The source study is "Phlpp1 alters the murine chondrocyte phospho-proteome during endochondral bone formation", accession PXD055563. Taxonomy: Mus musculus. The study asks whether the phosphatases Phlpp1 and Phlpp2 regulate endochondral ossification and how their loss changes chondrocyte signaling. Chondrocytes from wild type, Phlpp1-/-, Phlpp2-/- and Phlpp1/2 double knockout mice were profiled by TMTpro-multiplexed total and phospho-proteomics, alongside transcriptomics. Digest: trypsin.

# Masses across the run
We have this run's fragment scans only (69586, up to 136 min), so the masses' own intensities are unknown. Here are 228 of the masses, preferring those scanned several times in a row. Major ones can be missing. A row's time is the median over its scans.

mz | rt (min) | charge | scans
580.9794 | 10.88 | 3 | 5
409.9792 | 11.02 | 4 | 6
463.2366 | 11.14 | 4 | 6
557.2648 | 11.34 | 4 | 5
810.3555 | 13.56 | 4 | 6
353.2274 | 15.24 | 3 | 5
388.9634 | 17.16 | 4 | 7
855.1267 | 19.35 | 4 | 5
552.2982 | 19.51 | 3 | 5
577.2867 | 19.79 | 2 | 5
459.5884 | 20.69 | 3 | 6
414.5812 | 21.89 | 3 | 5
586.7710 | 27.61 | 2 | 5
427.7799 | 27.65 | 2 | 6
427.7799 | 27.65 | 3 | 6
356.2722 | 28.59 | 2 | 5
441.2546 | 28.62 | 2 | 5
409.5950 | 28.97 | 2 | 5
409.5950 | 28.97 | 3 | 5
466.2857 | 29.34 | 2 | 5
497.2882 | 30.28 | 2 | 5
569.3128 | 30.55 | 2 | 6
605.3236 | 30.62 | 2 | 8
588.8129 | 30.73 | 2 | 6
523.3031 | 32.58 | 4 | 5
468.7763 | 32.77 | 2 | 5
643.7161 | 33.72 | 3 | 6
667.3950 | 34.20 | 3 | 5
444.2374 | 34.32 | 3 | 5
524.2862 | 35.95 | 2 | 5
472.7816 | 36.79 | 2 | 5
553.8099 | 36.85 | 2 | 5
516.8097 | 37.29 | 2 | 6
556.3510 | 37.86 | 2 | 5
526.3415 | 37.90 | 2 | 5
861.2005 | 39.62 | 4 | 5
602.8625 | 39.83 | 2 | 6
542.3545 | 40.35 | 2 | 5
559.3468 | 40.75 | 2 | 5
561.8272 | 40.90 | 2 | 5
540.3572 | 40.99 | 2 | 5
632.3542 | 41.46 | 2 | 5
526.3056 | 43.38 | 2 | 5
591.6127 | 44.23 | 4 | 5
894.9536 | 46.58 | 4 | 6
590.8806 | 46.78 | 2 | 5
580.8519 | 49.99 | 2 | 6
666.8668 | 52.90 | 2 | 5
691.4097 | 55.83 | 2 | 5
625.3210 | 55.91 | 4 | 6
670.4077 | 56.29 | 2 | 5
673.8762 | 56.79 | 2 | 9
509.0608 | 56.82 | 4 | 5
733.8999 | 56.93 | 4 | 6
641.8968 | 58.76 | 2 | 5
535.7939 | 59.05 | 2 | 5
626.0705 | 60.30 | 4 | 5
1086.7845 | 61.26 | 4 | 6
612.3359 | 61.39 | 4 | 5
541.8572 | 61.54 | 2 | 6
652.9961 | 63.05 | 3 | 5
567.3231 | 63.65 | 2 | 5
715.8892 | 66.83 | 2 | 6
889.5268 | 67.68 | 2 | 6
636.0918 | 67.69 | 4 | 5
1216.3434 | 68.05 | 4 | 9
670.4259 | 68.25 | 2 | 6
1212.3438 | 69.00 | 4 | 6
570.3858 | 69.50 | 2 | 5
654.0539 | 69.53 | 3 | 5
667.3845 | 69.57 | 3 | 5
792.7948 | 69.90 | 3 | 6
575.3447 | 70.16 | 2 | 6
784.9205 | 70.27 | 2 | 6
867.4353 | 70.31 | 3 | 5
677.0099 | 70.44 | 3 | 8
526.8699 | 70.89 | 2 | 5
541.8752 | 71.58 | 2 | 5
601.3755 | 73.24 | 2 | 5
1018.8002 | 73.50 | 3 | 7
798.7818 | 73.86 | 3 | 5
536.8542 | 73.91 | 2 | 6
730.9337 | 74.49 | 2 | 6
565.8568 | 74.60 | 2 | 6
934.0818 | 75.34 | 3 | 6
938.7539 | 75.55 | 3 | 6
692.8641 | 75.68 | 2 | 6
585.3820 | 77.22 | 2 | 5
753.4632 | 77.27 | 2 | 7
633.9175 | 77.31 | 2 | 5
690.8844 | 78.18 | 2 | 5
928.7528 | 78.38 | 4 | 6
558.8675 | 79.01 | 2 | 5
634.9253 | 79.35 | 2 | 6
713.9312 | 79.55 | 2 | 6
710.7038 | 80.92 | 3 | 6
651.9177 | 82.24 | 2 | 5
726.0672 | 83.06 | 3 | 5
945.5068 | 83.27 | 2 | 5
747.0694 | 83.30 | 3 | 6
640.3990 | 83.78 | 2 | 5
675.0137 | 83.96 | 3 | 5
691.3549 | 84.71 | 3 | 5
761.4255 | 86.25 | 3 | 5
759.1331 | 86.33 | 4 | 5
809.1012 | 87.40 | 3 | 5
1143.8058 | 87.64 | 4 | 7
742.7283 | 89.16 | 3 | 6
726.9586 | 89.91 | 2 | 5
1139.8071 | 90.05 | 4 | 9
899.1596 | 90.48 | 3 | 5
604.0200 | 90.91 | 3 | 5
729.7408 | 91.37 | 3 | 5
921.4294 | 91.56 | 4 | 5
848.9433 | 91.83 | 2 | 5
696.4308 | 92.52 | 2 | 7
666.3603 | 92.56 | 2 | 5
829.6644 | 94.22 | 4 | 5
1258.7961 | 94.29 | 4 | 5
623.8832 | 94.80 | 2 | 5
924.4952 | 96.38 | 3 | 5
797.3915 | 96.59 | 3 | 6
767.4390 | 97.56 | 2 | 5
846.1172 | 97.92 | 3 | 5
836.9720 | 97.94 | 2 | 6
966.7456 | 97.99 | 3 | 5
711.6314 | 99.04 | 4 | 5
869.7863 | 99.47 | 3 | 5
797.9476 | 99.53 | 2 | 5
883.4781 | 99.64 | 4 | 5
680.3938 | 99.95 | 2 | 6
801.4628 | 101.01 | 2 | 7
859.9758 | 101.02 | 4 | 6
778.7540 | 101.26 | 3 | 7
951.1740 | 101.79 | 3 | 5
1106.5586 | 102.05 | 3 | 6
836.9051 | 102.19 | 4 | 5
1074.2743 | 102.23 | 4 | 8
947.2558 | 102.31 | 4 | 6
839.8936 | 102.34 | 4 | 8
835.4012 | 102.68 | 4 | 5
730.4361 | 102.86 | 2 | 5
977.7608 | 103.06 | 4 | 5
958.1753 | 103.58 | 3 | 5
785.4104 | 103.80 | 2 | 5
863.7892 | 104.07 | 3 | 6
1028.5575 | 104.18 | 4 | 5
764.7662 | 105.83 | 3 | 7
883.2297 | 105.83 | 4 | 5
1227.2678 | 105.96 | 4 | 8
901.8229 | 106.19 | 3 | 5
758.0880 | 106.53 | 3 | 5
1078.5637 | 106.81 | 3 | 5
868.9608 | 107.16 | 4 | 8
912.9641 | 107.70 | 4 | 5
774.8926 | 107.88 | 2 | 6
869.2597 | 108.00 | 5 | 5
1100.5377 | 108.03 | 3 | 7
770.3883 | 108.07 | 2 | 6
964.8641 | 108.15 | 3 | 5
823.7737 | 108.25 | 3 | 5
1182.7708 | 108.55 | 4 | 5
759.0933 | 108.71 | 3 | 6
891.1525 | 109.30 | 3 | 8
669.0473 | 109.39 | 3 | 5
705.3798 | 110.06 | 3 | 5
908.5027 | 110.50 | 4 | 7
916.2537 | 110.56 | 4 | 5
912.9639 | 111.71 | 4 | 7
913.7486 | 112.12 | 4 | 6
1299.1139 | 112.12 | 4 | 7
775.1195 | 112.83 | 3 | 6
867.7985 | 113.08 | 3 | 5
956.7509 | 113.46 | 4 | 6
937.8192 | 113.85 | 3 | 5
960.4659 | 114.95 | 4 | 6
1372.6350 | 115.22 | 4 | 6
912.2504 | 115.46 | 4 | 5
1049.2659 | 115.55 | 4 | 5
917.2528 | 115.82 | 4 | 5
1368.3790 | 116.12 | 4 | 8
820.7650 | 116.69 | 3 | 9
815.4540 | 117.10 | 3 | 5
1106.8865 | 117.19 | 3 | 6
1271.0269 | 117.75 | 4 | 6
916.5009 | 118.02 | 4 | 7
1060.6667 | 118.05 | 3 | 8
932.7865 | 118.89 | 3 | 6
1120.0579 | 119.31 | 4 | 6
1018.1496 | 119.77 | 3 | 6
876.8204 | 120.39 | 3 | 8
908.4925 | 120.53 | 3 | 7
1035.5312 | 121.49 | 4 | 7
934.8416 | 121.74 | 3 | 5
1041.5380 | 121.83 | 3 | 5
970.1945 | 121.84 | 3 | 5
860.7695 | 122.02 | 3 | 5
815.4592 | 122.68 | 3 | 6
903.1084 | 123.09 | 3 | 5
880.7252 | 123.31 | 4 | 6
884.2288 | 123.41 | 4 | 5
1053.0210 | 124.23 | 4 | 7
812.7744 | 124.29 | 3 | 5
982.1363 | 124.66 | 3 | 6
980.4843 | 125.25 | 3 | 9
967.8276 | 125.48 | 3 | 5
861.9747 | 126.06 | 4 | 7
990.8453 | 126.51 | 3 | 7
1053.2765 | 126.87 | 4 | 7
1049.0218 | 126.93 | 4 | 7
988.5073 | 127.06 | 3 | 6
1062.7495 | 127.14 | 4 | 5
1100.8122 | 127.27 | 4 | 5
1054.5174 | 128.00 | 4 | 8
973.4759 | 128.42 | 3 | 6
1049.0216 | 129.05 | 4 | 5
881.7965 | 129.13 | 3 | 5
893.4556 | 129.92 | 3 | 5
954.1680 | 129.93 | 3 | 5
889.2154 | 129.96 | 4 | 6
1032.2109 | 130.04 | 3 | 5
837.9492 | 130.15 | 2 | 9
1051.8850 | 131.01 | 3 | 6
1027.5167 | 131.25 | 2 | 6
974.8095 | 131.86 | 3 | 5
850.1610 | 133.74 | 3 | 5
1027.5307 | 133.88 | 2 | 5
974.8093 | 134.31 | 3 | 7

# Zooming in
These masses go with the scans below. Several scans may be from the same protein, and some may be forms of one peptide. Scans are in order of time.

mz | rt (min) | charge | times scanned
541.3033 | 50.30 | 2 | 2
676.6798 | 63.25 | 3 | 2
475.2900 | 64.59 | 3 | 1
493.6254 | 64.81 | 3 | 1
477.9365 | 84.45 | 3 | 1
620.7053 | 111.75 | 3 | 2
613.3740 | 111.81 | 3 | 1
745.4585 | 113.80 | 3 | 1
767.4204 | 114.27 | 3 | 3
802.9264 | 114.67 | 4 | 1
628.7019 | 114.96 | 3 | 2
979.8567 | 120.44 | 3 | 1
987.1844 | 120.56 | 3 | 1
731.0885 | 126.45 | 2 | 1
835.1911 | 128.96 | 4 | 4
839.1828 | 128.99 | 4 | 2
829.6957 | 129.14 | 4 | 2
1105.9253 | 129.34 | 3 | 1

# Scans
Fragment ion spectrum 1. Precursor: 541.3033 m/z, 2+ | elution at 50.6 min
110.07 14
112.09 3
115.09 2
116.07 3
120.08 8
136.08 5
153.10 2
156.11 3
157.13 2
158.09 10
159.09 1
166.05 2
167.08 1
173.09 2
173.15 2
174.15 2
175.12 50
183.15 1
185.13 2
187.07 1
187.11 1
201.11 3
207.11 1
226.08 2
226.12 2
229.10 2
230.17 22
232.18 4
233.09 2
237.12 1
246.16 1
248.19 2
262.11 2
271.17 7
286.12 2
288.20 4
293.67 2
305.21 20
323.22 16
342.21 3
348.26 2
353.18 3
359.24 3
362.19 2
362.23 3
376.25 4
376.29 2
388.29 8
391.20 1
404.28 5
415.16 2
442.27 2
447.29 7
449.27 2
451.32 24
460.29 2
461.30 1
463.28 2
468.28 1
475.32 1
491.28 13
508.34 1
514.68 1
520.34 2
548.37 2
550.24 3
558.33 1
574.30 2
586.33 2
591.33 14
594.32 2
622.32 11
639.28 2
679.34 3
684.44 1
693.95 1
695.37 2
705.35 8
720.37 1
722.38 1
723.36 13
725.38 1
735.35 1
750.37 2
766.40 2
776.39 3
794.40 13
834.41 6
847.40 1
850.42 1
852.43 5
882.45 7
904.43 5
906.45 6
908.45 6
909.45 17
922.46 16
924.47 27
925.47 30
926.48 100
Assignments: y(1)+ 175.12; y(2)+ 288.20; y(3)+ 359.24; y(4)+ 460.29; y(5)+ 591.33; y(6)+ 720.37; b(1)+ 362.23; b(2)+ 491.28; b(3)+ 622.32; b(4)+ 723.36; b(5)+ 794.40; y(1)-NH3+ 158.09; y(2)-NH3+ 271.17; y(3)-NH3+ 342.21; y(4)-H2O+ 442.27; y(5)-NH3+ 574.30; b(4)-H2O+ 705.35; b(5)-H2O+ 776.39; a(2)+ 463.28; a(3)+ 594.32; a(4)+ 695.37; a(5)+ 766.40; imm R-NH3 112.09; intact tag 305.21
Match: [TMTpro]-GEMTALR
Confidence: 0.99
Other possibilities: n/a
Source protein: Cytoplasmic dynein 1 heavy chain 1 (Dync1h1, Q9JHU4)

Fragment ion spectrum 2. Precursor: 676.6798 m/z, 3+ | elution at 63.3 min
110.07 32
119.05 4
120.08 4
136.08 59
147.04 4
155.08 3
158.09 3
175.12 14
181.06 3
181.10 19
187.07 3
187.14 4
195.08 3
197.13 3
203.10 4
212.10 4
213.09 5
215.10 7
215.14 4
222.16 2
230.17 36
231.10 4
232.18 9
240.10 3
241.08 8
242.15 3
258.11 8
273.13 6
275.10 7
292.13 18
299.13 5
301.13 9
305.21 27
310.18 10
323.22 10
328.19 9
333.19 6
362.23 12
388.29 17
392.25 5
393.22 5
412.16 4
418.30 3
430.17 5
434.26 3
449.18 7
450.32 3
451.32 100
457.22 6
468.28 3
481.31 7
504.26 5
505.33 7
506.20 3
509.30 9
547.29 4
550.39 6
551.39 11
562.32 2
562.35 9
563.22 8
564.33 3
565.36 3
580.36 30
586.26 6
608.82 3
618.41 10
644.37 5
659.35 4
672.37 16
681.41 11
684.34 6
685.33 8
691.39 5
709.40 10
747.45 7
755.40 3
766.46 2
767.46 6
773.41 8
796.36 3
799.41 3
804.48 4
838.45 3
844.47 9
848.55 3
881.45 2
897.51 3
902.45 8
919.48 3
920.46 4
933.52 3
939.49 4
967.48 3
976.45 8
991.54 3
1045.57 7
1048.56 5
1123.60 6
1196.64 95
Assignments: y(1)+ 451.32; y(2)+ 580.36; y(3)+ 709.40; y(4)+ 838.45; y(5)+ 939.49; b(2)+ 292.13; b(5)+ 547.29; b(6)+ 684.34; b(8)+ 976.45; y(2)-H2O+ 562.35; y(3)-H2O+ 691.39; b(2)-NH3+ 275.10; internal VGVH 393.22; internal HYE-H2O 412.16; internal HYE 430.17; internal GVHY 457.22; imm H 110.07; imm Y 136.08; intact tag 305.21
Match: YQVGVHYELTEEEK[TMTpro]
Confidence: 0.99
Other possibilities: n/a
Source protein: Cytoplasmic dynein 1 heavy chain 1 (Dync1h1, Q9JHU4)

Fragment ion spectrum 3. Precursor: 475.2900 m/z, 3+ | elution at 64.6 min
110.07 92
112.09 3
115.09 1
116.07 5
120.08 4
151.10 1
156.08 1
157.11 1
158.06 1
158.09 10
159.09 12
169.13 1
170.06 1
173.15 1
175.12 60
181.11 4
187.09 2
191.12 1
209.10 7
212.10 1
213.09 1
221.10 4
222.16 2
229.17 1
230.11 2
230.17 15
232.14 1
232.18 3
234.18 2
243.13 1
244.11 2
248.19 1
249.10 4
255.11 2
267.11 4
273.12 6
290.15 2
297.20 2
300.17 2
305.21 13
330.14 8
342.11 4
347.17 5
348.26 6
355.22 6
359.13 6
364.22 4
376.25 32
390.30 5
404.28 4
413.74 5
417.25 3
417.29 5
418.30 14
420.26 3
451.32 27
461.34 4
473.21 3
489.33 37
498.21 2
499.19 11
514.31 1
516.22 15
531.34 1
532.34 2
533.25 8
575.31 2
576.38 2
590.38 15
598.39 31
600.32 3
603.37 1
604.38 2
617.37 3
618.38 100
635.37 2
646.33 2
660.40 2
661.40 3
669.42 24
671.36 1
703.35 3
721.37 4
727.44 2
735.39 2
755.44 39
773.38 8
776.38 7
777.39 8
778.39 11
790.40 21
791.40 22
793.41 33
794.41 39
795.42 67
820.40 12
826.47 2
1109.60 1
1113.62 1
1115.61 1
Assignments: y(1)+ 451.32; y(2)+ 598.39; y(3)+ 669.42; b(1)+ 376.25; b(2)+ 489.33; b(3)+ 618.38; b(4)+ 755.44; b(5)+ 826.47; b(5)++ 413.74; a(1)+ 348.26; a(2)+ 461.34; a(3)+ 590.38; a(4)+ 727.44; internal HA-CO 181.11; internal HA 209.10; internal LE 243.13; internal EH-H2O 249.10; internal EH 267.11; imm H 110.07; imm F 120.08; intact tag 305.21
Match: [TMTpro]-ALEHAFK[TMTpro]
Confidence: 0.99
Other possibilities: n/a
Source protein: Cytoplasmic dynein 1 heavy chain 1 (Dync1h1, Q9JHU4)

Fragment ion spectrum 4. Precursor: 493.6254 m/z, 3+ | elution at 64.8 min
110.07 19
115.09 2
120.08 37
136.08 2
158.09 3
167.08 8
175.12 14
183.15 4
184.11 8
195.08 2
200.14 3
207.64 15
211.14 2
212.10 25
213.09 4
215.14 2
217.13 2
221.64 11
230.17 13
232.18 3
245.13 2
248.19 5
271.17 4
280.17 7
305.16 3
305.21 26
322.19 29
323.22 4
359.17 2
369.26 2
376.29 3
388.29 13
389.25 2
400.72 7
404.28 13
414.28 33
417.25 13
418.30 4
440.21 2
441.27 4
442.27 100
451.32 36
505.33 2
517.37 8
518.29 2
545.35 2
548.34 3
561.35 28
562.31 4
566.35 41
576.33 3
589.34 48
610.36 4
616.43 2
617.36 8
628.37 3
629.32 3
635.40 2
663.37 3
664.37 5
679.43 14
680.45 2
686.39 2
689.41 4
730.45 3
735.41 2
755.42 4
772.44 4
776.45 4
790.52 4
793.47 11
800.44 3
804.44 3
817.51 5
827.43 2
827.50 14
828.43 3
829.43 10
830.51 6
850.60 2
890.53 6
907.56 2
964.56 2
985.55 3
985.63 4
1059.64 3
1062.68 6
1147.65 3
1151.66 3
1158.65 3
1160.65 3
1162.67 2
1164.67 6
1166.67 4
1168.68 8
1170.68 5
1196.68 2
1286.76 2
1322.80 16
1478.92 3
Assignments: y(1)+ 451.32; y(2)+ 566.35; y(3)+ 679.43; y(4)+ 793.47; y(5)+ 890.53; b(1)+ 442.27; b(1)++ 221.64; b(2)+ 589.34; b(3)+ 686.39; b(4)+ 800.44; b(4)++ 400.72; y(2)-H2O+ 548.34; y(4)-NH3+ 776.45; a(1)+ 414.28; a(2)+ 561.35; a(4)+ 772.44; internal PN-CO 184.11; internal PN 212.10; internal FP-CO 217.13; internal FP 245.13; internal FPN 359.17; internal PNID 440.21; imm H 110.07; imm F 120.08; intact tag 305.21
Match: [TMTpro]-HFPNIDK[TMTpro]
Confidence: 0.99
Other possibilities: n/a
Source protein: Cytoplasmic dynein 1 heavy chain 1 (Dync1h1, Q9JHU4)

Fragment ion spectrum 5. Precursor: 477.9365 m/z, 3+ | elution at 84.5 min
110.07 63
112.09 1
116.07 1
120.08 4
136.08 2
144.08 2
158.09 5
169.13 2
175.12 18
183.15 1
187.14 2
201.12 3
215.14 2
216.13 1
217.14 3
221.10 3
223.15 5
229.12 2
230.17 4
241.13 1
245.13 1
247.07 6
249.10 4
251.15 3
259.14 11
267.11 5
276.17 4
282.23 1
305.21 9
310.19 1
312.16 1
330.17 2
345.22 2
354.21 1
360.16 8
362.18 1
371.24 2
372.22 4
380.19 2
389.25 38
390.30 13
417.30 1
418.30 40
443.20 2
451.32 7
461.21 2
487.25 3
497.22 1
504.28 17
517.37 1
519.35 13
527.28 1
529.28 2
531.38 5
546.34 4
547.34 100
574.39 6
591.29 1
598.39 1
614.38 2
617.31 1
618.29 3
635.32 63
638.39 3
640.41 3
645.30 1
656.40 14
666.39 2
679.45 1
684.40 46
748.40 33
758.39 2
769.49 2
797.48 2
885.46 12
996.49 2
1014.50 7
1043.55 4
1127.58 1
Assignments: y(1)+ 175.12; y(2)+ 276.17; y(3)+ 389.25; y(4)+ 504.28; y(5)+ 635.32; y(6)+ 748.40; y(7)+ 885.46; y(8)+ 1014.50; b(1)+ 418.30; b(2)+ 547.34; b(3)+ 684.40; b(4)+ 797.48; b(6)+ 1043.55; y(1)-NH3+ 158.09; y(2)-NH3+ 259.14; y(3)-H2O+ 371.24; y(3)-NH3+ 372.22; y(4)-NH3+ 487.25; y(5)-H2O+ 617.31; y(5)-NH3+ 618.29; y(8)-H2O+ 996.49; b(3)-H2O+ 666.39; a(1)+ 390.30; a(2)+ 519.35; a(3)+ 656.40; a(4)+ 769.49; internal LT-CO 187.14; internal DL-CO 201.12; internal LT 215.14; internal IM-CO 217.14; internal HI-CO 223.15; internal DL 229.12; internal IM 245.13; internal MD 247.07; internal EH-H2O 249.10; internal HI 251.15; internal EH 267.11; internal DLT-H2O 312.16; internal DLT 330.17; internal IMD 360.16; internal EHI-H2O 362.18; internal EHI 380.19; internal MDLT 461.21; internal HIMD 497.22; imm H 110.07; imm R-NH3 112.09; intact tag 305.21
Match: [TMTpro]-LEHIMDLTR
Confidence: 0.99
Other possibilities: n/a
Source protein: Cytoplasmic dynein 1 heavy chain 1 (Dync1h1, Q9JHU4)

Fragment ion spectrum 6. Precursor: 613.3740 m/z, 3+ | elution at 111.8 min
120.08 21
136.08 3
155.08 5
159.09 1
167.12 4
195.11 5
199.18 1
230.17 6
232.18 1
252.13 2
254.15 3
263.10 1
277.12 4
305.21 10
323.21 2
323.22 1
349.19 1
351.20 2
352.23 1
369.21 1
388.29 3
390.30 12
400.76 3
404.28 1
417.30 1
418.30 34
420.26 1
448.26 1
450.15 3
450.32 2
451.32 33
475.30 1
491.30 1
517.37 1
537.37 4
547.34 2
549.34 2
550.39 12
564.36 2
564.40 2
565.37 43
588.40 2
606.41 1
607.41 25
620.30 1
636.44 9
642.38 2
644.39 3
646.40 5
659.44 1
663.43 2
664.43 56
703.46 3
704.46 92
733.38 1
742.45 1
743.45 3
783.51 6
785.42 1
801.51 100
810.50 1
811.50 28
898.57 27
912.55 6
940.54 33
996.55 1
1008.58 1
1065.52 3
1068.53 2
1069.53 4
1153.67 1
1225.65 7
Assignments: y(1)+ 451.32; y(2)+ 550.39; y(3)+ 607.41; y(4)+ 704.46; y(5)+ 801.51; y(6)+ 898.57; b(1)+ 418.30; b(2)+ 565.37; b(3)+ 664.43; b(4)+ 811.50; b(5)+ 940.54; a(1)+ 390.30; a(2)+ 537.37; a(3)+ 636.44; a(4)+ 783.51; a(5)+ 912.55; internal PG 155.08; internal PP-CO 167.12; internal PP 195.11; internal PPG 252.13; internal PGV 254.15; internal FE 277.12; internal PPPG 349.19; internal PPGV 351.20; internal PPPGV 448.26; imm F 120.08; intact tag 305.21
Match: [TMTpro]-IFVFEPPPGVK[TMTpro]
Confidence: 0.99
Other possibilities: n/a
Source protein: Cytoplasmic dynein 1 heavy chain 1 (Dync1h1, Q9JHU4)

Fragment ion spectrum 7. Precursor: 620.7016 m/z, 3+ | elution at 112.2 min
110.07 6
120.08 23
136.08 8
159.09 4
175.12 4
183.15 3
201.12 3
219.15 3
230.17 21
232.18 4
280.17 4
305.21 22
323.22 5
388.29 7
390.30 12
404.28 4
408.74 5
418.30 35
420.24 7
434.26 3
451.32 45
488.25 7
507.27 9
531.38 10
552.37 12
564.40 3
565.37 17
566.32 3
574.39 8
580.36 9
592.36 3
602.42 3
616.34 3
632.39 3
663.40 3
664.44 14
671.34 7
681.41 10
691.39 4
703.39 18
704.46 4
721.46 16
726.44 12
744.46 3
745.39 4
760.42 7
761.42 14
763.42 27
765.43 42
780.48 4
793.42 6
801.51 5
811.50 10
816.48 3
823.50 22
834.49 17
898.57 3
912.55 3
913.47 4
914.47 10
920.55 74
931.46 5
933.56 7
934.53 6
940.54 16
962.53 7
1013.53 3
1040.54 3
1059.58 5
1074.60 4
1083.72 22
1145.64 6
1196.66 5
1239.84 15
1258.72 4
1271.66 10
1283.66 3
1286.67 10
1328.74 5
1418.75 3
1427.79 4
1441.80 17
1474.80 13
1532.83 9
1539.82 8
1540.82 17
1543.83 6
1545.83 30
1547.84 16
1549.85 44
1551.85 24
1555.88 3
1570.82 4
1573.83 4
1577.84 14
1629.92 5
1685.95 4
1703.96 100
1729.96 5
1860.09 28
Relative to scan 6, the neutral mass is about 21.98 Da heavier. Shared peaks include scan 6's b(1)+, b(2)+, b(3)+, b(4)+, y(1)+, y(4)+, y(5)+ and y(6)+. Moved by the same mass: scan 6's b(5)+ to 962.53.
Assignments: y(1)+ 451.32; y(4)+ 704.46; y(5)+ 801.51; y(6)+ 898.57; y(8)+ 1196.66; b(1)+ 418.30; b(2)+ 565.37; b(3)+ 664.44; b(4)+ 811.50; b(5)+ 962.53; b(6)+ 1059.58; a(1)+ 390.30; a(5)+ 934.53; precursor+ 1860.09; imm F 120.08; intact tag 305.21
Match: [TMTpro]-IFVFEPPPGVK[TMTpro] and a sodium ion in place of a proton (+21.982 Da), position not fixed by the fragments
Confidence: 0.90
Other possibilities: n/a
Source protein: Cytoplasmic dynein 1 heavy chain 1 (Dync1h1, Q9JHU4)

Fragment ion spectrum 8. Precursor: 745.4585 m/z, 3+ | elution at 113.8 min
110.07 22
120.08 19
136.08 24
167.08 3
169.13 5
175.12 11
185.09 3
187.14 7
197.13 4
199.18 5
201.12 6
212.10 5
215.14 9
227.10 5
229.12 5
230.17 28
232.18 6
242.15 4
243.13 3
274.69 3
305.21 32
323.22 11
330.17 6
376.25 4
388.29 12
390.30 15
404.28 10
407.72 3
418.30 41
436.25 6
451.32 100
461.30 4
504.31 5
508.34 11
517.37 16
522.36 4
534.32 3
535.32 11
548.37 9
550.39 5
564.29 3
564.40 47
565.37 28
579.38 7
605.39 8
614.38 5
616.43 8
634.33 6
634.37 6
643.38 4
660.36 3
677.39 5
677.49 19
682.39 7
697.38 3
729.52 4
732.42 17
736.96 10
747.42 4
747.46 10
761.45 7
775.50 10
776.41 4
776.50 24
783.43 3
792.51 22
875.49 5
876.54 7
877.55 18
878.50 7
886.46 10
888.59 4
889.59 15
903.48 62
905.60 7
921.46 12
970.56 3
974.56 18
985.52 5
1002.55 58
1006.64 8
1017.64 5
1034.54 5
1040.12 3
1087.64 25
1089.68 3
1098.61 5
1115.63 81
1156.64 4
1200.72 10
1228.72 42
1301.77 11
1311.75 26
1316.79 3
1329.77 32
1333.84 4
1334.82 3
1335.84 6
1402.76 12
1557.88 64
Assignments: y(1)+ 451.32; y(2)+ 564.40; y(3)+ 677.49; y(4)+ 792.51; y(5)+ 905.60; y(6)+ 1006.64; b(3)+ 677.39; b(5)+ 903.48; b(6)+ 1002.55; b(7)+ 1115.63; b(8)+ 1228.72; b(9)+ 1329.77; b(11)+ 1557.88; b(3)-NH3+ 660.36; b(5)-NH3+ 886.46; b(6)-NH3+ 985.52; b(7)-NH3+ 1098.61; b(9)-H2O+ 1311.75; a(5)+ 875.49; a(6)+ 974.56; a(7)+ 1087.64; a(8)+ 1200.72; a(9)+ 1301.77; internal SP-H2O 167.08; internal SP 185.09; internal LT-CO 187.14; internal LT-H2O 197.13; internal EV-CO 201.12; internal LT 215.14; internal PE 227.10; internal EV 229.12; internal TLD 330.17; intact tag 305.21
Match: [TMTpro]-RESPEVLLTLDILK[TMTpro]
Confidence: 0.99
Other possibilities: n/a
Source protein: Cytoplasmic dynein 1 heavy chain 1 (Dync1h1, Q9JHU4)
Probable second peptide in the scan: [TMTpro]-LFPLIQAMHPSLAGK[TMTpro], charge 3, m/z 744.45; its peaks: y(2)+ 508.34; b(2)+ 565.37; y(3)+ 579.38; b(4)+ 775.50; y(6)+ 876.54; b(5)+ 888.59

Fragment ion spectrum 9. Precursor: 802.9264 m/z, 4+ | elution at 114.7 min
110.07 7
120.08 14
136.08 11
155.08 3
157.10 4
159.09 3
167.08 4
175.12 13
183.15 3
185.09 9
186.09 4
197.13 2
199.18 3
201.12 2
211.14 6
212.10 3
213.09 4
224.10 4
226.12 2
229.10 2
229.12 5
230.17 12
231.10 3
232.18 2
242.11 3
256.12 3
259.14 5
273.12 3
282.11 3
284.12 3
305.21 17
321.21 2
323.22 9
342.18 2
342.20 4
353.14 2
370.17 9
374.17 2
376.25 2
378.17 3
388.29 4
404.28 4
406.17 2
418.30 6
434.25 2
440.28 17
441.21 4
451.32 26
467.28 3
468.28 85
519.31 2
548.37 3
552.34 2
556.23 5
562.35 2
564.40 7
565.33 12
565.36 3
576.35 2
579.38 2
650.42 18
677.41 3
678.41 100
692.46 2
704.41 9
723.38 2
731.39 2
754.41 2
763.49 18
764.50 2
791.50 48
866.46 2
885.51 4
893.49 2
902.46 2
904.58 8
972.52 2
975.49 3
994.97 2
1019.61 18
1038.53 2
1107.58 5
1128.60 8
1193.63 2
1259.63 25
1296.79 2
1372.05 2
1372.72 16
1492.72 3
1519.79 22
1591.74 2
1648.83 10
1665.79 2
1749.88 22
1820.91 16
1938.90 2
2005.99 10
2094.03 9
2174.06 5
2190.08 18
Assignments: y(1)+ 175.12; y(4)+ 885.51; y(6)+ 1128.60; y(7)+ 1259.63; y(8)+ 1372.72; y(9)+ 1519.79; y(10)+ 1648.83; y(11)+ 1749.88; y(12)+ 1820.91; y(14)+ 2005.99; y(16)+ 2190.08; b(1)+ 468.28; b(2)+ 565.33; b(3)+ 678.41; b(4)+ 791.50; b(5)+ 904.58; b(6)+ 1019.61; y(2)-NH3+ 273.12; y(4)-H2O++ 434.25; a(1)+ 440.28; a(3)+ 650.42; internal PS-CO 157.10; internal PS-H2O 167.08; internal PL-CO 183.15; internal PS 185.09; internal GQ 186.09; internal ID-CO 201.12; internal PL 211.14; internal DP 213.09; internal PSG-H2O 224.10; internal ID 229.12; internal TE 231.10; internal PSG 242.11; internal IID 342.20; internal PSGQ 370.17; internal TEF 378.17; internal PSGQA 441.21; internal PLIID 552.34; imm F 120.08; imm Y 136.08; intact tag 305.21
Match: [TMTpro]-YPLIIDPSGQATEFIMNEYK[TMTpro]DR
Confidence: 0.99
Other possibilities: n/a
Source protein: Cytoplasmic dynein 1 heavy chain 1 (Dync1h1, Q9JHU4)

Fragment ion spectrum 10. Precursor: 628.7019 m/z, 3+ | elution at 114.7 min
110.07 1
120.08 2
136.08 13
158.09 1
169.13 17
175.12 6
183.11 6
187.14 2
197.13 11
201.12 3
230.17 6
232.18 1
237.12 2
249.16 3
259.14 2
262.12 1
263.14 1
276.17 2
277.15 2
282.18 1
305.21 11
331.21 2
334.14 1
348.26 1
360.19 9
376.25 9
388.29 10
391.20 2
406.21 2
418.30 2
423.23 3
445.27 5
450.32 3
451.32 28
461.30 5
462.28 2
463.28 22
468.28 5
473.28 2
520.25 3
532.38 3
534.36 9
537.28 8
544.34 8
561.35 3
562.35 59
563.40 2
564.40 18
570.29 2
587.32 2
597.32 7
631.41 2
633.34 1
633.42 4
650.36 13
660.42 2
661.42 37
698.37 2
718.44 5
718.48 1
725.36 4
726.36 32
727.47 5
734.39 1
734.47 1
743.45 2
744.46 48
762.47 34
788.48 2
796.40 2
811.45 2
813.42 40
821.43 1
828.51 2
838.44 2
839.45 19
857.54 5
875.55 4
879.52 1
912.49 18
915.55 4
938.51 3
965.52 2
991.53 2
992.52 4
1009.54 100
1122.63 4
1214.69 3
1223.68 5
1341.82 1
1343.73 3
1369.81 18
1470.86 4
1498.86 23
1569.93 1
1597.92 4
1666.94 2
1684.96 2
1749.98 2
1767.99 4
Assignments: y(1)+ 175.12; y(2)+ 276.17; y(3)+ 423.23; y(4)+ 537.28; y(5)+ 650.36; y(6)+ 813.42; y(7)+ 912.49; y(8)+ 1009.54; y(9)+ 1122.63; y(10)+ 1223.68; b(1)+ 376.25; b(2)+ 463.28; b(3)+ 562.35; b(4)+ 661.42; b(5)+ 762.47; b(6)+ 875.55; y(1)-NH3+ 158.09; y(2)-NH3+ 259.14; y(3)-NH3+ 406.21; y(4)-NH3+ 520.25; y(5)-NH3+ 633.34; y(6)-NH3+ 796.40; y(8)-H2O+ 991.53; y(8)-NH3+ 992.52; b(2)-H2O+ 445.27; b(3)-H2O+ 544.34; b(5)-H2O+ 744.46; b(6)-H2O+ 857.54; a(1)+ 348.26; a(3)+ 534.36; a(4)+ 633.42; a(5)+ 734.47; internal PV-CO 169.13; internal VT-H2O 183.11; internal PV 197.13; internal VT 201.12; internal YL-CO 249.16; internal NF 262.12; internal VY 263.14; internal YL 277.15; internal PVY 360.19; internal YLN 391.20; internal LPVY 473.28; internal PVYLN 587.32; internal PVYLNF 734.39; imm F 120.08; imm Y 136.08; intact tag 305.21
Match: [TMTpro]-ASVVTLPVYLNFTR
Confidence: 0.99
Other possibilities: n/a
Source protein: Cytoplasmic dynein 1 heavy chain 1 (Dync1h1, Q9JHU4)

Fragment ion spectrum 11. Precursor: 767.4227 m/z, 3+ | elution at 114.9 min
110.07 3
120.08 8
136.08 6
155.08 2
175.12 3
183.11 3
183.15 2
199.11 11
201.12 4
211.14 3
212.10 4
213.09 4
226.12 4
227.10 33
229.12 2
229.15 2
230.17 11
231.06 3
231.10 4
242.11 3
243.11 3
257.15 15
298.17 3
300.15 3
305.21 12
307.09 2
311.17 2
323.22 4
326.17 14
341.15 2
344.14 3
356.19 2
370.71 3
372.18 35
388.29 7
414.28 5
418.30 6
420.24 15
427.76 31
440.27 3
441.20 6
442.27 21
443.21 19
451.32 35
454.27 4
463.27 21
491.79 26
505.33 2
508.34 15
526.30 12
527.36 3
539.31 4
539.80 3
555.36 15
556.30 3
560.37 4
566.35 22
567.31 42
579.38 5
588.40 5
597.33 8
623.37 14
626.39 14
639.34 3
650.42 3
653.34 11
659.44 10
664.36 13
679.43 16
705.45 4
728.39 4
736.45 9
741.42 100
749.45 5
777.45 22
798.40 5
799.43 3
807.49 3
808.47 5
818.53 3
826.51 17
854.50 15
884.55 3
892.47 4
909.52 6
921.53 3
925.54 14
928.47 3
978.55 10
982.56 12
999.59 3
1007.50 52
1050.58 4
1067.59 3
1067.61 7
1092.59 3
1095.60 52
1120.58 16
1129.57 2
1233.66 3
Assignments: y(1)+ 451.32; y(2)+ 566.35; y(3)+ 679.43; y(4)+ 808.47; y(5)+ 909.52; y(7)+ 1067.59; b(1)+ 420.24; b(2)+ 567.31; b(3)+ 664.36; b(4)+ 777.45; b(5)+ 892.47; b(6)+ 1007.50; b(7)+ 1120.58; b(8)+ 1233.66; a(2)+ 539.31; a(4)+ 749.45; a(7)+ 1092.59; internal PLN[Deamidated] 326.17; internal LN[Deamidated]D 344.14; internal PLN[Deamidated]D 441.20; imm F 120.08; intact tag 305.21
Match: [TMTpro]-DFPLN[Deamidated]DLLSATELDK[TMTpro]
Confidence: 0.99
Other possibilities: n/a
Source protein: Cytoplasmic dynein 1 heavy chain 1 (Dync1h1, Q9JHU4)

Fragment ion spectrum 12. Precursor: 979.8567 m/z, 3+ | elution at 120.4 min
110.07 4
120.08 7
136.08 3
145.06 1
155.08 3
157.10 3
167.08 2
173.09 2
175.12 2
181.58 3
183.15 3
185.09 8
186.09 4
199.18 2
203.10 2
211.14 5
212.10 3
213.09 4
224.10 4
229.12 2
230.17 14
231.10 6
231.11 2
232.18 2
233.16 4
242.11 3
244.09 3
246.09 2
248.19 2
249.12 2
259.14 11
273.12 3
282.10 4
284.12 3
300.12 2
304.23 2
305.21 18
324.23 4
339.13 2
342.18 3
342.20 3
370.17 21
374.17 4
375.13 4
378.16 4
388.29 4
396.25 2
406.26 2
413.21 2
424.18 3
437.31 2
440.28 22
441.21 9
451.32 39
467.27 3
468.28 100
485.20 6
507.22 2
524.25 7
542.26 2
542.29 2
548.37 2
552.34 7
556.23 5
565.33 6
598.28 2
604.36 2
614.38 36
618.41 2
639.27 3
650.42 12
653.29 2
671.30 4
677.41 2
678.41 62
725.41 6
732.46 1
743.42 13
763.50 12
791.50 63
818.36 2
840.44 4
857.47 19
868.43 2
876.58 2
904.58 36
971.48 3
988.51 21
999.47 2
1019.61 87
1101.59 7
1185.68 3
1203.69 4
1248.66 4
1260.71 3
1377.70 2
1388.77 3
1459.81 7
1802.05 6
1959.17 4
Relative to scan 9, this peptide measures about 271.13 Da lighter. The peaks in common include scan 9's b(1)+, b(2)+, b(3)+, b(4)+, b(5)+ and b(6)+. Shifted by that mass: that scan's y(4)+ to 614.38 (y(2)+ here), y(6)+ to 857.47 (y(4)+ here), y(7)+ to 988.51 (y(5)+ here), y(8)+ to 1101.59 (y(6)+ here), y(9)+ to 1248.66 (y(7)+ here).
Assignments: y(1)+ 451.32; y(2)+ 614.38; y(3)+ 743.42; y(4)+ 857.47; y(5)+ 988.51; y(6)+ 1101.59; y(7)+ 1248.66; y(8)+ 1377.70; b(1)+ 468.28; b(2)+ 565.33; b(3)+ 678.41; b(4)+ 791.50; b(5)+ 904.58; b(6)+ 1019.61; b(8)+ 1203.69; b(9)+ 1260.71; b(10)+ 1388.77; b(11)+ 1459.81; y(3)-H2O+ 725.41; y(4)-NH3+ 840.44; y(5)-NH3+ 971.48; y(6)-H2O++ 542.29; b(8)-H2O+ 1185.68; a(1)+ 440.28; a(3)+ 650.42; a(4)+ 763.50; a(5)+ 876.58; internal SG 145.06; internal AT-H2O 155.08; internal PS-CO 157.10; internal PS-H2O 167.08; internal AT 173.09; internal PL-CO 183.15; internal PS 185.09; internal GQ 186.09; internal TE-CO 203.10; internal PL 211.14; internal DP 213.09; internal PSG-H2O 224.10; internal ID 229.12; internal TE 231.10; internal PSG 242.11; internal NE 244.09; internal MN 246.09; internal SGQ 273.12; internal DPS 300.12; internal PLI 324.23; internal IID 342.20; internal PSGQ 370.17; internal MNE 375.13; internal TEF 378.16; internal PLII 437.31; internal PSGQA 441.21; internal PSGQAT 542.26; internal PLIID 552.34; imm F 120.08; imm Y 136.08; intact tag 305.21
Match: [TMTpro]-YPLIIDPSGQATEFIMNEYK[TMTpro]
Confidence: 0.99
Other possibilities: n/a
Source protein: Cytoplasmic dynein 1 heavy chain 1 (Dync1h1, Q9JHU4)

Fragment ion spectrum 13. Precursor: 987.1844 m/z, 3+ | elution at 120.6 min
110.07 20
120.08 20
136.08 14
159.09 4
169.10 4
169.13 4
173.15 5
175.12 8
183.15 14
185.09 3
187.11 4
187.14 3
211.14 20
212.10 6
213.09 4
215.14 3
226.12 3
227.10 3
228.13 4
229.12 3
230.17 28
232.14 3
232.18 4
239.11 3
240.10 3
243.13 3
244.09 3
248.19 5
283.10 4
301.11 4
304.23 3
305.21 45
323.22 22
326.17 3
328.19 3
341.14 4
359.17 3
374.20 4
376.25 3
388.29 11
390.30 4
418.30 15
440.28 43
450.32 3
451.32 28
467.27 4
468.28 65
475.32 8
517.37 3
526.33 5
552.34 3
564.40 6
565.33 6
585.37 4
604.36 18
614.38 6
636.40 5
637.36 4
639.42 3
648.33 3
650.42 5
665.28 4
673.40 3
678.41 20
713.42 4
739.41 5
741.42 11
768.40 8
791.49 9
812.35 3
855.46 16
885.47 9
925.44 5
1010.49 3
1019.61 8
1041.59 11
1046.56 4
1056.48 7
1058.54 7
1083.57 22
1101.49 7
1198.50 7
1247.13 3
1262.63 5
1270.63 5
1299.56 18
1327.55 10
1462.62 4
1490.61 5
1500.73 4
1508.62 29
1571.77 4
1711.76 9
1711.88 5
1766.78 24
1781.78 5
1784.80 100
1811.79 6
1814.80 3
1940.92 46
Compared with scan 12, this peptide measures about 21.98 Da heavier. The peaks in common include scan 12's b(1)+, b(2)+, b(3)+, b(4)+, b(6)+, y(1)+ and y(2)+. Shifted by that mass: that scan's y(5)+ to 1010.49, y(7)+ to 1270.63.
Assignments: y(1)+ 451.32; y(2)+ 614.38; y(5)+ 1010.49; y(7)+ 1270.63; y(9)+ 1500.73; y(10)+ 1571.77; y(14)+ 1940.92; b(1)+ 468.28; b(2)+ 565.33; b(3)+ 678.41; b(4)+ 791.49; b(6)+ 1019.61; y(3)-H2O++ 374.20; a(1)+ 440.28; a(3)+ 650.42; internal IDP 326.17; internal IMN 359.17; internal PLIID 552.34; imm F 120.08; imm Y 136.08; intact tag 305.21
Match: [TMTpro]-YPLIIDPSGQATEFIMNEYK[TMTpro] with a sodium ion in place of a proton (+21.982 Da) (unlocalised)
Confidence: 0.90
Other possibilities: n/a
Source protein: Cytoplasmic dynein 1 heavy chain 1 (Dync1h1, Q9JHU4)

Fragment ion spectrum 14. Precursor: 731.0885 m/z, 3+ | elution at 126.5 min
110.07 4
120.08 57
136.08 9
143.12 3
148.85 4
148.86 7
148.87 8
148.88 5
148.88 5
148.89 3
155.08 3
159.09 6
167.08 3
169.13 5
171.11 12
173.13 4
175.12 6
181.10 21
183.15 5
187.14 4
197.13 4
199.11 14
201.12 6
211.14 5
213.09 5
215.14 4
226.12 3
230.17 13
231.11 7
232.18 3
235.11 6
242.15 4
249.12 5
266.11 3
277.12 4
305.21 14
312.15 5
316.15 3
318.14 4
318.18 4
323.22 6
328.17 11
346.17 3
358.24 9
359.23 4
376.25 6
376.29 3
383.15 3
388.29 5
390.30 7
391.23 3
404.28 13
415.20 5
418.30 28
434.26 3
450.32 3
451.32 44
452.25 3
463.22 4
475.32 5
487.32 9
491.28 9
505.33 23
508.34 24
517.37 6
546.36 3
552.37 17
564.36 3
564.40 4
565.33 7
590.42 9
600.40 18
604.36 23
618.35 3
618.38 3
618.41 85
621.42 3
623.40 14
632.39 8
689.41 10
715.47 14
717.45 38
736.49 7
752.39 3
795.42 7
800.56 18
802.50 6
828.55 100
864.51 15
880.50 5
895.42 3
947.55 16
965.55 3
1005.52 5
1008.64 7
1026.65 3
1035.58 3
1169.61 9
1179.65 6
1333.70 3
Assignments: y(1)+ 451.32; y(2)+ 552.37; y(3)+ 623.40; y(4)+ 736.49; b(1)+ 376.25; b(2)+ 491.28; b(3)+ 604.36; b(4)+ 717.45; b(5)+ 864.51; b(6)+ 965.55; b(8)+ 1179.65; b(6)-H2O+ 947.55; internal TVD 316.15; internal FTVD 463.22; imm F 120.08; intact tag 305.21
Match: [TMTpro]-ADLIFTVDFEIATK[TMTpro]
Confidence: 0.99
Other possibilities: n/a
Source protein: Cytoplasmic dynein 1 heavy chain 1 (Dync1h1, Q9JHU4)

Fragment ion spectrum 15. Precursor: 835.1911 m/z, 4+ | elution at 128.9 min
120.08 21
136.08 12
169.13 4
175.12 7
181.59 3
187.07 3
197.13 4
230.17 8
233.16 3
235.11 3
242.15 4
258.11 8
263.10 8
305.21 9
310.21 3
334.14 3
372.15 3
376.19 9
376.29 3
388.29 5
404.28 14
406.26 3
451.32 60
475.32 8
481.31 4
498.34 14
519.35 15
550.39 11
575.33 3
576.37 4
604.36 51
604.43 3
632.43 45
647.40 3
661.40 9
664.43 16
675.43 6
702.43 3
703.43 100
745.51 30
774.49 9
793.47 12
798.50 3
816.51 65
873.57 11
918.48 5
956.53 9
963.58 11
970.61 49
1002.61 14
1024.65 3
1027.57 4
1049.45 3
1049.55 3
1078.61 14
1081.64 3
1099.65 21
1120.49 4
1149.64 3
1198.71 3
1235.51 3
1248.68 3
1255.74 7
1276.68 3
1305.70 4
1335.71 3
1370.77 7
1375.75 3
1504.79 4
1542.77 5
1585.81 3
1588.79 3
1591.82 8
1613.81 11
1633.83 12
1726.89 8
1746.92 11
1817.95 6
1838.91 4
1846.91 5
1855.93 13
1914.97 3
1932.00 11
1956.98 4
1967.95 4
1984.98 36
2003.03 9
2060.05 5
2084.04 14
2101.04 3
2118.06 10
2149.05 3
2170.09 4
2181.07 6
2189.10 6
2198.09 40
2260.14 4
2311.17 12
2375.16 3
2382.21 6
Assignments: y(1)+ 451.32; y(2)+ 550.39; y(3)+ 664.43; y(4)+ 793.47; y(5)+ 956.53; y(6)+ 1027.57; y(11)+ 1633.83; y(12)+ 1746.92; y(13)+ 1817.95; y(14)+ 1932.00; y(15)+ 2003.03; y(16)+ 2118.06; y(17)+ 2189.10; y(18)+ 2260.14; y(19)+ 2375.16; b(1)+ 404.28; b(2)+ 475.32; b(3)+ 604.36; b(4)+ 703.43; b(5)+ 816.51; b(6)+ 963.58; b(7)+ 1078.61; b(8)+ 1149.64; b(10)+ 1335.71; b(13)+ 1591.82; b(15)+ 1855.93; b(16)+ 1984.98; b(17)+ 2084.04; b(18)+ 2198.09; b(19)+ 2311.17; b(20)+ 2382.21; y(3)-NH3+ 647.40; y(14)-NH3+ 1914.97; y(16)-NH3+ 2101.04; b(5)-H2O+ 798.50; b(15)-NH3+ 1838.91; b(16)-NH3+ 1967.95; b(18)-NH3+ 2181.07; a(1)+ 376.29; a(3)+ 576.37; a(4)+ 675.43; a(16)+ 1956.98; a(18)+ 2170.09; internal DA 187.07; internal AY 235.11; internal DAA 258.11; internal FD 263.10; internal FDA 334.14; internal ADAN 372.15; internal LFD 376.19; imm F 120.08; imm Y 136.08; intact tag 305.21
Match: [TMTpro]-VAEVLFDAADANAIEEVNLAYENVK[TMTpro] + a sodium ion in place of a proton (+21.982 Da) (site open)
Confidence: 0.90
Other possibilities: n/a
Source protein: Cytoplasmic dynein 1 heavy chain 1 (Dync1h1, Q9JHU4)

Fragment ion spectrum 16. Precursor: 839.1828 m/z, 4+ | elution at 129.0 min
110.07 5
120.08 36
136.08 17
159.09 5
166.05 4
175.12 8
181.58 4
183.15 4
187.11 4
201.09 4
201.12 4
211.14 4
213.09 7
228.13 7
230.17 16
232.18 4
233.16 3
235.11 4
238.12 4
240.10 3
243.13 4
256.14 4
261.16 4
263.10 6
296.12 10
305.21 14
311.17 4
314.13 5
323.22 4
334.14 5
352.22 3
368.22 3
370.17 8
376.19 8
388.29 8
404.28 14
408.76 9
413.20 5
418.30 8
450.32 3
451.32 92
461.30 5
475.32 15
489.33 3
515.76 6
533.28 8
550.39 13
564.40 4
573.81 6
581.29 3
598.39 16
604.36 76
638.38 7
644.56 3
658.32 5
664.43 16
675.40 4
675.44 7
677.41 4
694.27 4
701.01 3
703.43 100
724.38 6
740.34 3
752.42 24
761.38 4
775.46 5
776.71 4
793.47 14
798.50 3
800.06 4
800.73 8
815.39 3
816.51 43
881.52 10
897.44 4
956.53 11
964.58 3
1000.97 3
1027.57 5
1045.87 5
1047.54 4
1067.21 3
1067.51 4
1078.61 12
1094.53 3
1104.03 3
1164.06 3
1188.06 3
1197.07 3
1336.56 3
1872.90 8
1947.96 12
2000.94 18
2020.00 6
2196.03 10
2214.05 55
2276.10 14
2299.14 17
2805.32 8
Against scan 15, this peptide measures about 15.97 Da heavier. Shared peaks include scan 15's b(5)+, b(7)+, y(1)+, y(2)+, y(3)+, y(4)+, y(5)+ and y(6)+. Shifted by that mass: that scan's b(16)+ to 2000.94, b(18)+ to 2214.05, y(18)+ to 2276.10.
Assignments: y(1)+ 451.32; y(2)+ 550.39; y(3)+ 664.43; y(4)+ 793.47; y(5)+ 956.53; y(6)+ 1027.57; y(16)++ 1067.51; y(18)+ 2276.10; b(1)+ 404.28; b(2)+ 475.32; b(3)+ 604.36; b(4)+ 703.43; b(5)+ 816.51; b(7)+ 1078.61; b(16)+ 2000.94; b(18)+ 2214.05; y(4)-H2O+ 775.46; b(5)-H2O+ 798.50; b(18)-H2O+ 2196.03; a(4)+ 675.44; internal AE 201.09; internal NL 228.13; internal LF-CO 233.16; internal AY 235.11; internal IE 243.13; internal LF 261.16; internal FD 263.10; internal FDA 334.14; internal LFD 376.19; imm F 120.08; imm Y 136.08; intact tag 305.21
Match: [TMTpro]-VAEVLFDAADANAIEEVNLAYENVK[TMTpro] plus a calcium ion in place of two protons (+37.947 Da), site not determined
Confidence: 0.90
Other possibilities: n/a
Source protein: Cytoplasmic dynein 1 heavy chain 1 (Dync1h1, Q9JHU4)

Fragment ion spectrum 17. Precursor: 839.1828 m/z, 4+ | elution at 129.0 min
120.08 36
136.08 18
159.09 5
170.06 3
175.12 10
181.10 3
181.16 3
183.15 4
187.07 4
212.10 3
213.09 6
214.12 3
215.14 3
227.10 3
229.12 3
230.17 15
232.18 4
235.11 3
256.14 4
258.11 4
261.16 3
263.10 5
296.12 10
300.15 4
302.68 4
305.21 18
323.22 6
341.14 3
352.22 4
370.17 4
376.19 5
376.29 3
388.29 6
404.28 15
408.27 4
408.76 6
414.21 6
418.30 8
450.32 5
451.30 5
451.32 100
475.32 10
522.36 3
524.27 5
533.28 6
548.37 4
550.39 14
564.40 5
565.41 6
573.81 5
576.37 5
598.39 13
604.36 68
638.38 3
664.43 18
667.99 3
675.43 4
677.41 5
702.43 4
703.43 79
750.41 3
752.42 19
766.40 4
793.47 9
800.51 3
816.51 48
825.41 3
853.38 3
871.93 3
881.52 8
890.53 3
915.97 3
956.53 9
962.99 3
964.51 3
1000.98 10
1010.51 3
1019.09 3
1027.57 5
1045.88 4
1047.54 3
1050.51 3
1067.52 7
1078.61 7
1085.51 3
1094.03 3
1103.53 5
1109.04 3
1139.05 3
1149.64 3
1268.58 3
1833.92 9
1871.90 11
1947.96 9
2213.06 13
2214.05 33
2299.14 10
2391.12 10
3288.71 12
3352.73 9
The same precursor as scan 16 and at about the same time. A modification may sit on another residue here, which would move the fragments between the two sites. Recurring here: that scan's b(18)+, y(1)+, y(2)+, y(3)+, y(4)+, y(5)+, y(6)+ and y(16)++.
Assignments: y(1)+ 451.32; y(2)+ 550.39; y(3)+ 664.43; y(4)+ 793.47; y(5)+ 956.53; y(6)+ 1027.57; y(11)++ 825.41; y(13)+ 1833.92; y(14)+ 1947.96; y(16)++ 1067.52; y(19)+ 2391.12; b(1)+ 404.28; b(2)+ 475.32; b(3)+ 604.36; b(4)+ 703.43; b(5)+ 816.51; b(7)+ 1078.61; b(8)+ 1149.64; b(15)+ 1871.90; b(18)+ 2214.05; y(17)-H2O++ 1094.03; a(1)+ 376.29; a(3)+ 576.37; a(4)+ 675.43; internal DA 187.07; internal VN 214.12; internal EV 229.12; internal AY 235.11; internal DAA 258.11; internal LF 261.16; internal FD 263.10; internal AEV 300.15; internal LFD 376.19; imm F 120.08; imm Y 136.08; intact tag 305.21
Match: [TMTpro]-VAEVLFDAADANAIEEVNLAYENVK[TMTpro], carrying a calcium ion in place of two protons (+37.947 Da) at an undetermined site
Confidence: 0.90
Other possibilities: n/a
Source protein: Cytoplasmic dynein 1 heavy chain 1 (Dync1h1, Q9JHU4)

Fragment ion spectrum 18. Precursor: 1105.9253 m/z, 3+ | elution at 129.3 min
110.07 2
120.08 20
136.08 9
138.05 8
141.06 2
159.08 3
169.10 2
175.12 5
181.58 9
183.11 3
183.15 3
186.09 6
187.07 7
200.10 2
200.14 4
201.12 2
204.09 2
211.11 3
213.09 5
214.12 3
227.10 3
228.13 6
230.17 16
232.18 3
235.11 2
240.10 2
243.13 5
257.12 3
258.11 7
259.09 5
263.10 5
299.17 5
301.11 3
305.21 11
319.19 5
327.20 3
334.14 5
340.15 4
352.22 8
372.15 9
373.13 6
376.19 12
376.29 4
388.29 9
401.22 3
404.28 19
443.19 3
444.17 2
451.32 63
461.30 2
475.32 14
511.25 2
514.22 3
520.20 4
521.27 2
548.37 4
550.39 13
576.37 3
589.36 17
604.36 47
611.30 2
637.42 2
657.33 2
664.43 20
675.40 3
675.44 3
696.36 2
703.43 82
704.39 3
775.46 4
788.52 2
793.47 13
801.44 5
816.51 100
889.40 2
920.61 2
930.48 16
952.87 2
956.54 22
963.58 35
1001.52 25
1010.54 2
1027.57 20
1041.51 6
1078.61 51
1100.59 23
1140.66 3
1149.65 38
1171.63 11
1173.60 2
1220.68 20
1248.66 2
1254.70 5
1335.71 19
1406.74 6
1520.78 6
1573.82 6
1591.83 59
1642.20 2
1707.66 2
Relative to scan 15, this peptide measures about 21.98 Da lighter. Shared peaks include that scan's b(10)+, b(13)+, y(1)+, y(2)+, y(3)+, y(4)+, y(5)+ and y(6)+.
Assignments: y(1)+ 451.32; y(2)+ 550.39; y(3)+ 664.43; y(4)+ 793.47; y(5)+ 956.54; y(6)+ 1027.57; y(7)+ 1140.66; y(8)+ 1254.70; b(1)+ 404.28; b(2)+ 475.32; b(3)+ 604.36; b(4)+ 703.43; b(5)+ 816.51; b(6)+ 963.58; b(7)+ 1078.61; b(8)+ 1149.65; b(9)+ 1220.68; b(10)+ 1335.71; b(11)+ 1406.74; b(12)+ 1520.78; b(13)+ 1591.83; y(4)-H2O+ 775.46; y(6)-NH3+ 1010.54; b(13)-H2O+ 1573.82; a(1)+ 376.29; a(3)+ 576.37; a(4)+ 675.44; a(5)+ 788.52; internal DA-CO 159.08; internal AN 186.09; internal DA 187.07; internal NL-CO 200.14; internal VN 214.12; internal NL 228.13; internal AY 235.11; internal IE 243.13; internal ANA 257.12; internal DAA 258.11; internal EE 259.09; internal FD 263.10; internal NAI 299.17; internal DAN 301.11; internal VNL 327.20; internal FDA 334.14; internal ADAN 372.15; internal DAAD 373.13; internal LFD 376.19; imm F 120.08; imm Y 136.08; intact tag 305.21
Match: [TMTpro]-VAEVLFDAADANAIEEVNLAYENVK[TMTpro]
Confidence: 0.99
Other possibilities: n/a
Source protein: Cytoplasmic dynein 1 heavy chain 1 (Dync1h1, Q9JHU4)

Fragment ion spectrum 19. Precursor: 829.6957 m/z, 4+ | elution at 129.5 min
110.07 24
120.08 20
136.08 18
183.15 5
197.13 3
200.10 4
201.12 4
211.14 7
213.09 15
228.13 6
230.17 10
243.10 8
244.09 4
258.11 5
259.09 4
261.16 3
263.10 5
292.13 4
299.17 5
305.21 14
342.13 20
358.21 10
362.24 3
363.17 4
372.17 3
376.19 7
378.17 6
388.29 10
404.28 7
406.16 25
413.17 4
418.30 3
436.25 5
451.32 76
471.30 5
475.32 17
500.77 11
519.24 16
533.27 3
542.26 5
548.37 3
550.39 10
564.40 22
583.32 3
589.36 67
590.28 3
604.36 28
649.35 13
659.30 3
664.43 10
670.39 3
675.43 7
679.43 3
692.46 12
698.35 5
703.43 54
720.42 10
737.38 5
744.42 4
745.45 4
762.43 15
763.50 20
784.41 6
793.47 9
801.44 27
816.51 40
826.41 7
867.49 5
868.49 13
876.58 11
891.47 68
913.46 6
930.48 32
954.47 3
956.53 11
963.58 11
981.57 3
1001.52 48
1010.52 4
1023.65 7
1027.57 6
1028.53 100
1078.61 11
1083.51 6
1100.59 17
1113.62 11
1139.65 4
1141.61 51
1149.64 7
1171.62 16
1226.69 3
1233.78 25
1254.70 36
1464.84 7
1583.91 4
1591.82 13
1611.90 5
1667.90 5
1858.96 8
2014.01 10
The same neutral mass as scan 18, in a different charge state and at about the same time. Recurring here: scan 18's b(13)+, y(1)+, y(2)+, y(3)+, y(4)+, y(5)+, y(6)+ and y(8)+.
Assignments: y(1)+ 451.32; y(2)+ 550.39; y(3)+ 664.43; y(4)+ 793.47; y(5)+ 956.53; y(6)+ 1027.57; y(8)+ 1254.70; b(1)+ 404.28; b(2)+ 475.32; b(3)+ 604.36; b(4)+ 703.43; b(5)+ 816.51; b(6)+ 963.58; b(7)+ 1078.61; b(8)+ 1149.64; b(13)+ 1591.82; a(4)+ 675.43; internal DAA 258.11; internal NAI 299.17; internal IEE 372.17; internal LFD 376.19; imm F 120.08; imm Y 136.08; intact tag 305.21
Match: [TMTpro]-VAEVLFDAADANAIEEVNLAYENVK[TMTpro]
Confidence: 0.98
Other possibilities: n/a
Source protein: Cytoplasmic dynein 1 heavy chain 1 (Dync1h1, Q9JHU4)
Probable second peptide in the scan: [TMTpro]-ENTIEHLLPLFLAQLK[TMTpro], charge 3, m/z 829.83; its peaks: y(2)+ 564.40; b(3)+ 649.35; y(3)+ 692.46; b(4)+ 762.43; y(4)+ 763.50; y(5)+ 876.58; b(5)+ 891.47; y(6)+ 1023.65; b(6)+ 1028.53; b(7)+ 1141.61; y(8)+ 1233.78; b(10)+ 1464.84; b(11)+ 1611.90

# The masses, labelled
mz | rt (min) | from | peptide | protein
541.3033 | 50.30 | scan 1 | [TMTpro]-GEMTALR | Dync1h1
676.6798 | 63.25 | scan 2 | YQVGVHYELTEEEK[TMTpro] | Dync1h1
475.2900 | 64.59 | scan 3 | [TMTpro]-ALEHAFK[TMTpro] | Dync1h1
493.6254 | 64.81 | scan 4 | [TMTpro]-HFPNIDK[TMTpro] | Dync1h1
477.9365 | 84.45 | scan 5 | [TMTpro]-LEHIMDLTR | Dync1h1
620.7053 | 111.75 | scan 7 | [TMTpro]-IFVFEPPPGVK[TMTpro] and a sodium ion in place of a proton (+21.982 Da), position not fixed by the fragments | Dync1h1
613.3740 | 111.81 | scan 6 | [TMTpro]-IFVFEPPPGVK[TMTpro] | Dync1h1
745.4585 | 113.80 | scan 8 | [TMTpro]-RESPEVLLTLDILK[TMTpro] | Dync1h1
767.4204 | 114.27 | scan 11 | [TMTpro]-DFPLN[Deamidated]DLLSATELDK[TMTpro] | Dync1h1
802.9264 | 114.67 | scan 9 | [TMTpro]-YPLIIDPSGQATEFIMNEYK[TMTpro]DR | Dync1h1
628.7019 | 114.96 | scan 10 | [TMTpro]-ASVVTLPVYLNFTR | Dync1h1
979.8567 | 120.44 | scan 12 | [TMTpro]-YPLIIDPSGQATEFIMNEYK[TMTpro] | Dync1h1
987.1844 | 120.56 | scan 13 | [TMTpro]-YPLIIDPSGQATEFIMNEYK[TMTpro] plus a sodium ion in place of a proton (+21.982 Da), site not determined | Dync1h1
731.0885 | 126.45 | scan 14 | [TMTpro]-ADLIFTVDFEIATK[TMTpro] | Dync1h1
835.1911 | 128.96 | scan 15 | [TMTpro]-VAEVLFDAADANAIEEVNLAYENVK[TMTpro] + a sodium ion in place of a proton (+21.982 Da) (site open) | Dync1h1
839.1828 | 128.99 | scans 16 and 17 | [TMTpro]-VAEVLFDAADANAIEEVNLAYENVK[TMTpro] with a calcium ion in place of two protons (+37.947 Da) (unlocalised) | Dync1h1
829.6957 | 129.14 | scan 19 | [TMTpro]-VAEVLFDAADANAIEEVNLAYENVK[TMTpro] | Dync1h1
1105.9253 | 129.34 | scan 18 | [TMTpro]-VAEVLFDAADANAIEEVNLAYENVK[TMTpro] | Dync1h1

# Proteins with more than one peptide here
- Scans 1, 2, 3, 4, 5, 6, 7, 8, 9, 10, 11, 12, 13, 14, 15, 16, 17, 18 and 19: 13 peptides of Cytoplasmic dynein 1 heavy chain 1 (Dync1h1, Q9JHU4). These scans cover residues 290-303, 336-350, 505-529, 1002-1015, 2171-2177, 2434-2449, 2855-2861, 3584-3605, 4142-4152 and 4600-4627 of its 4644 residues.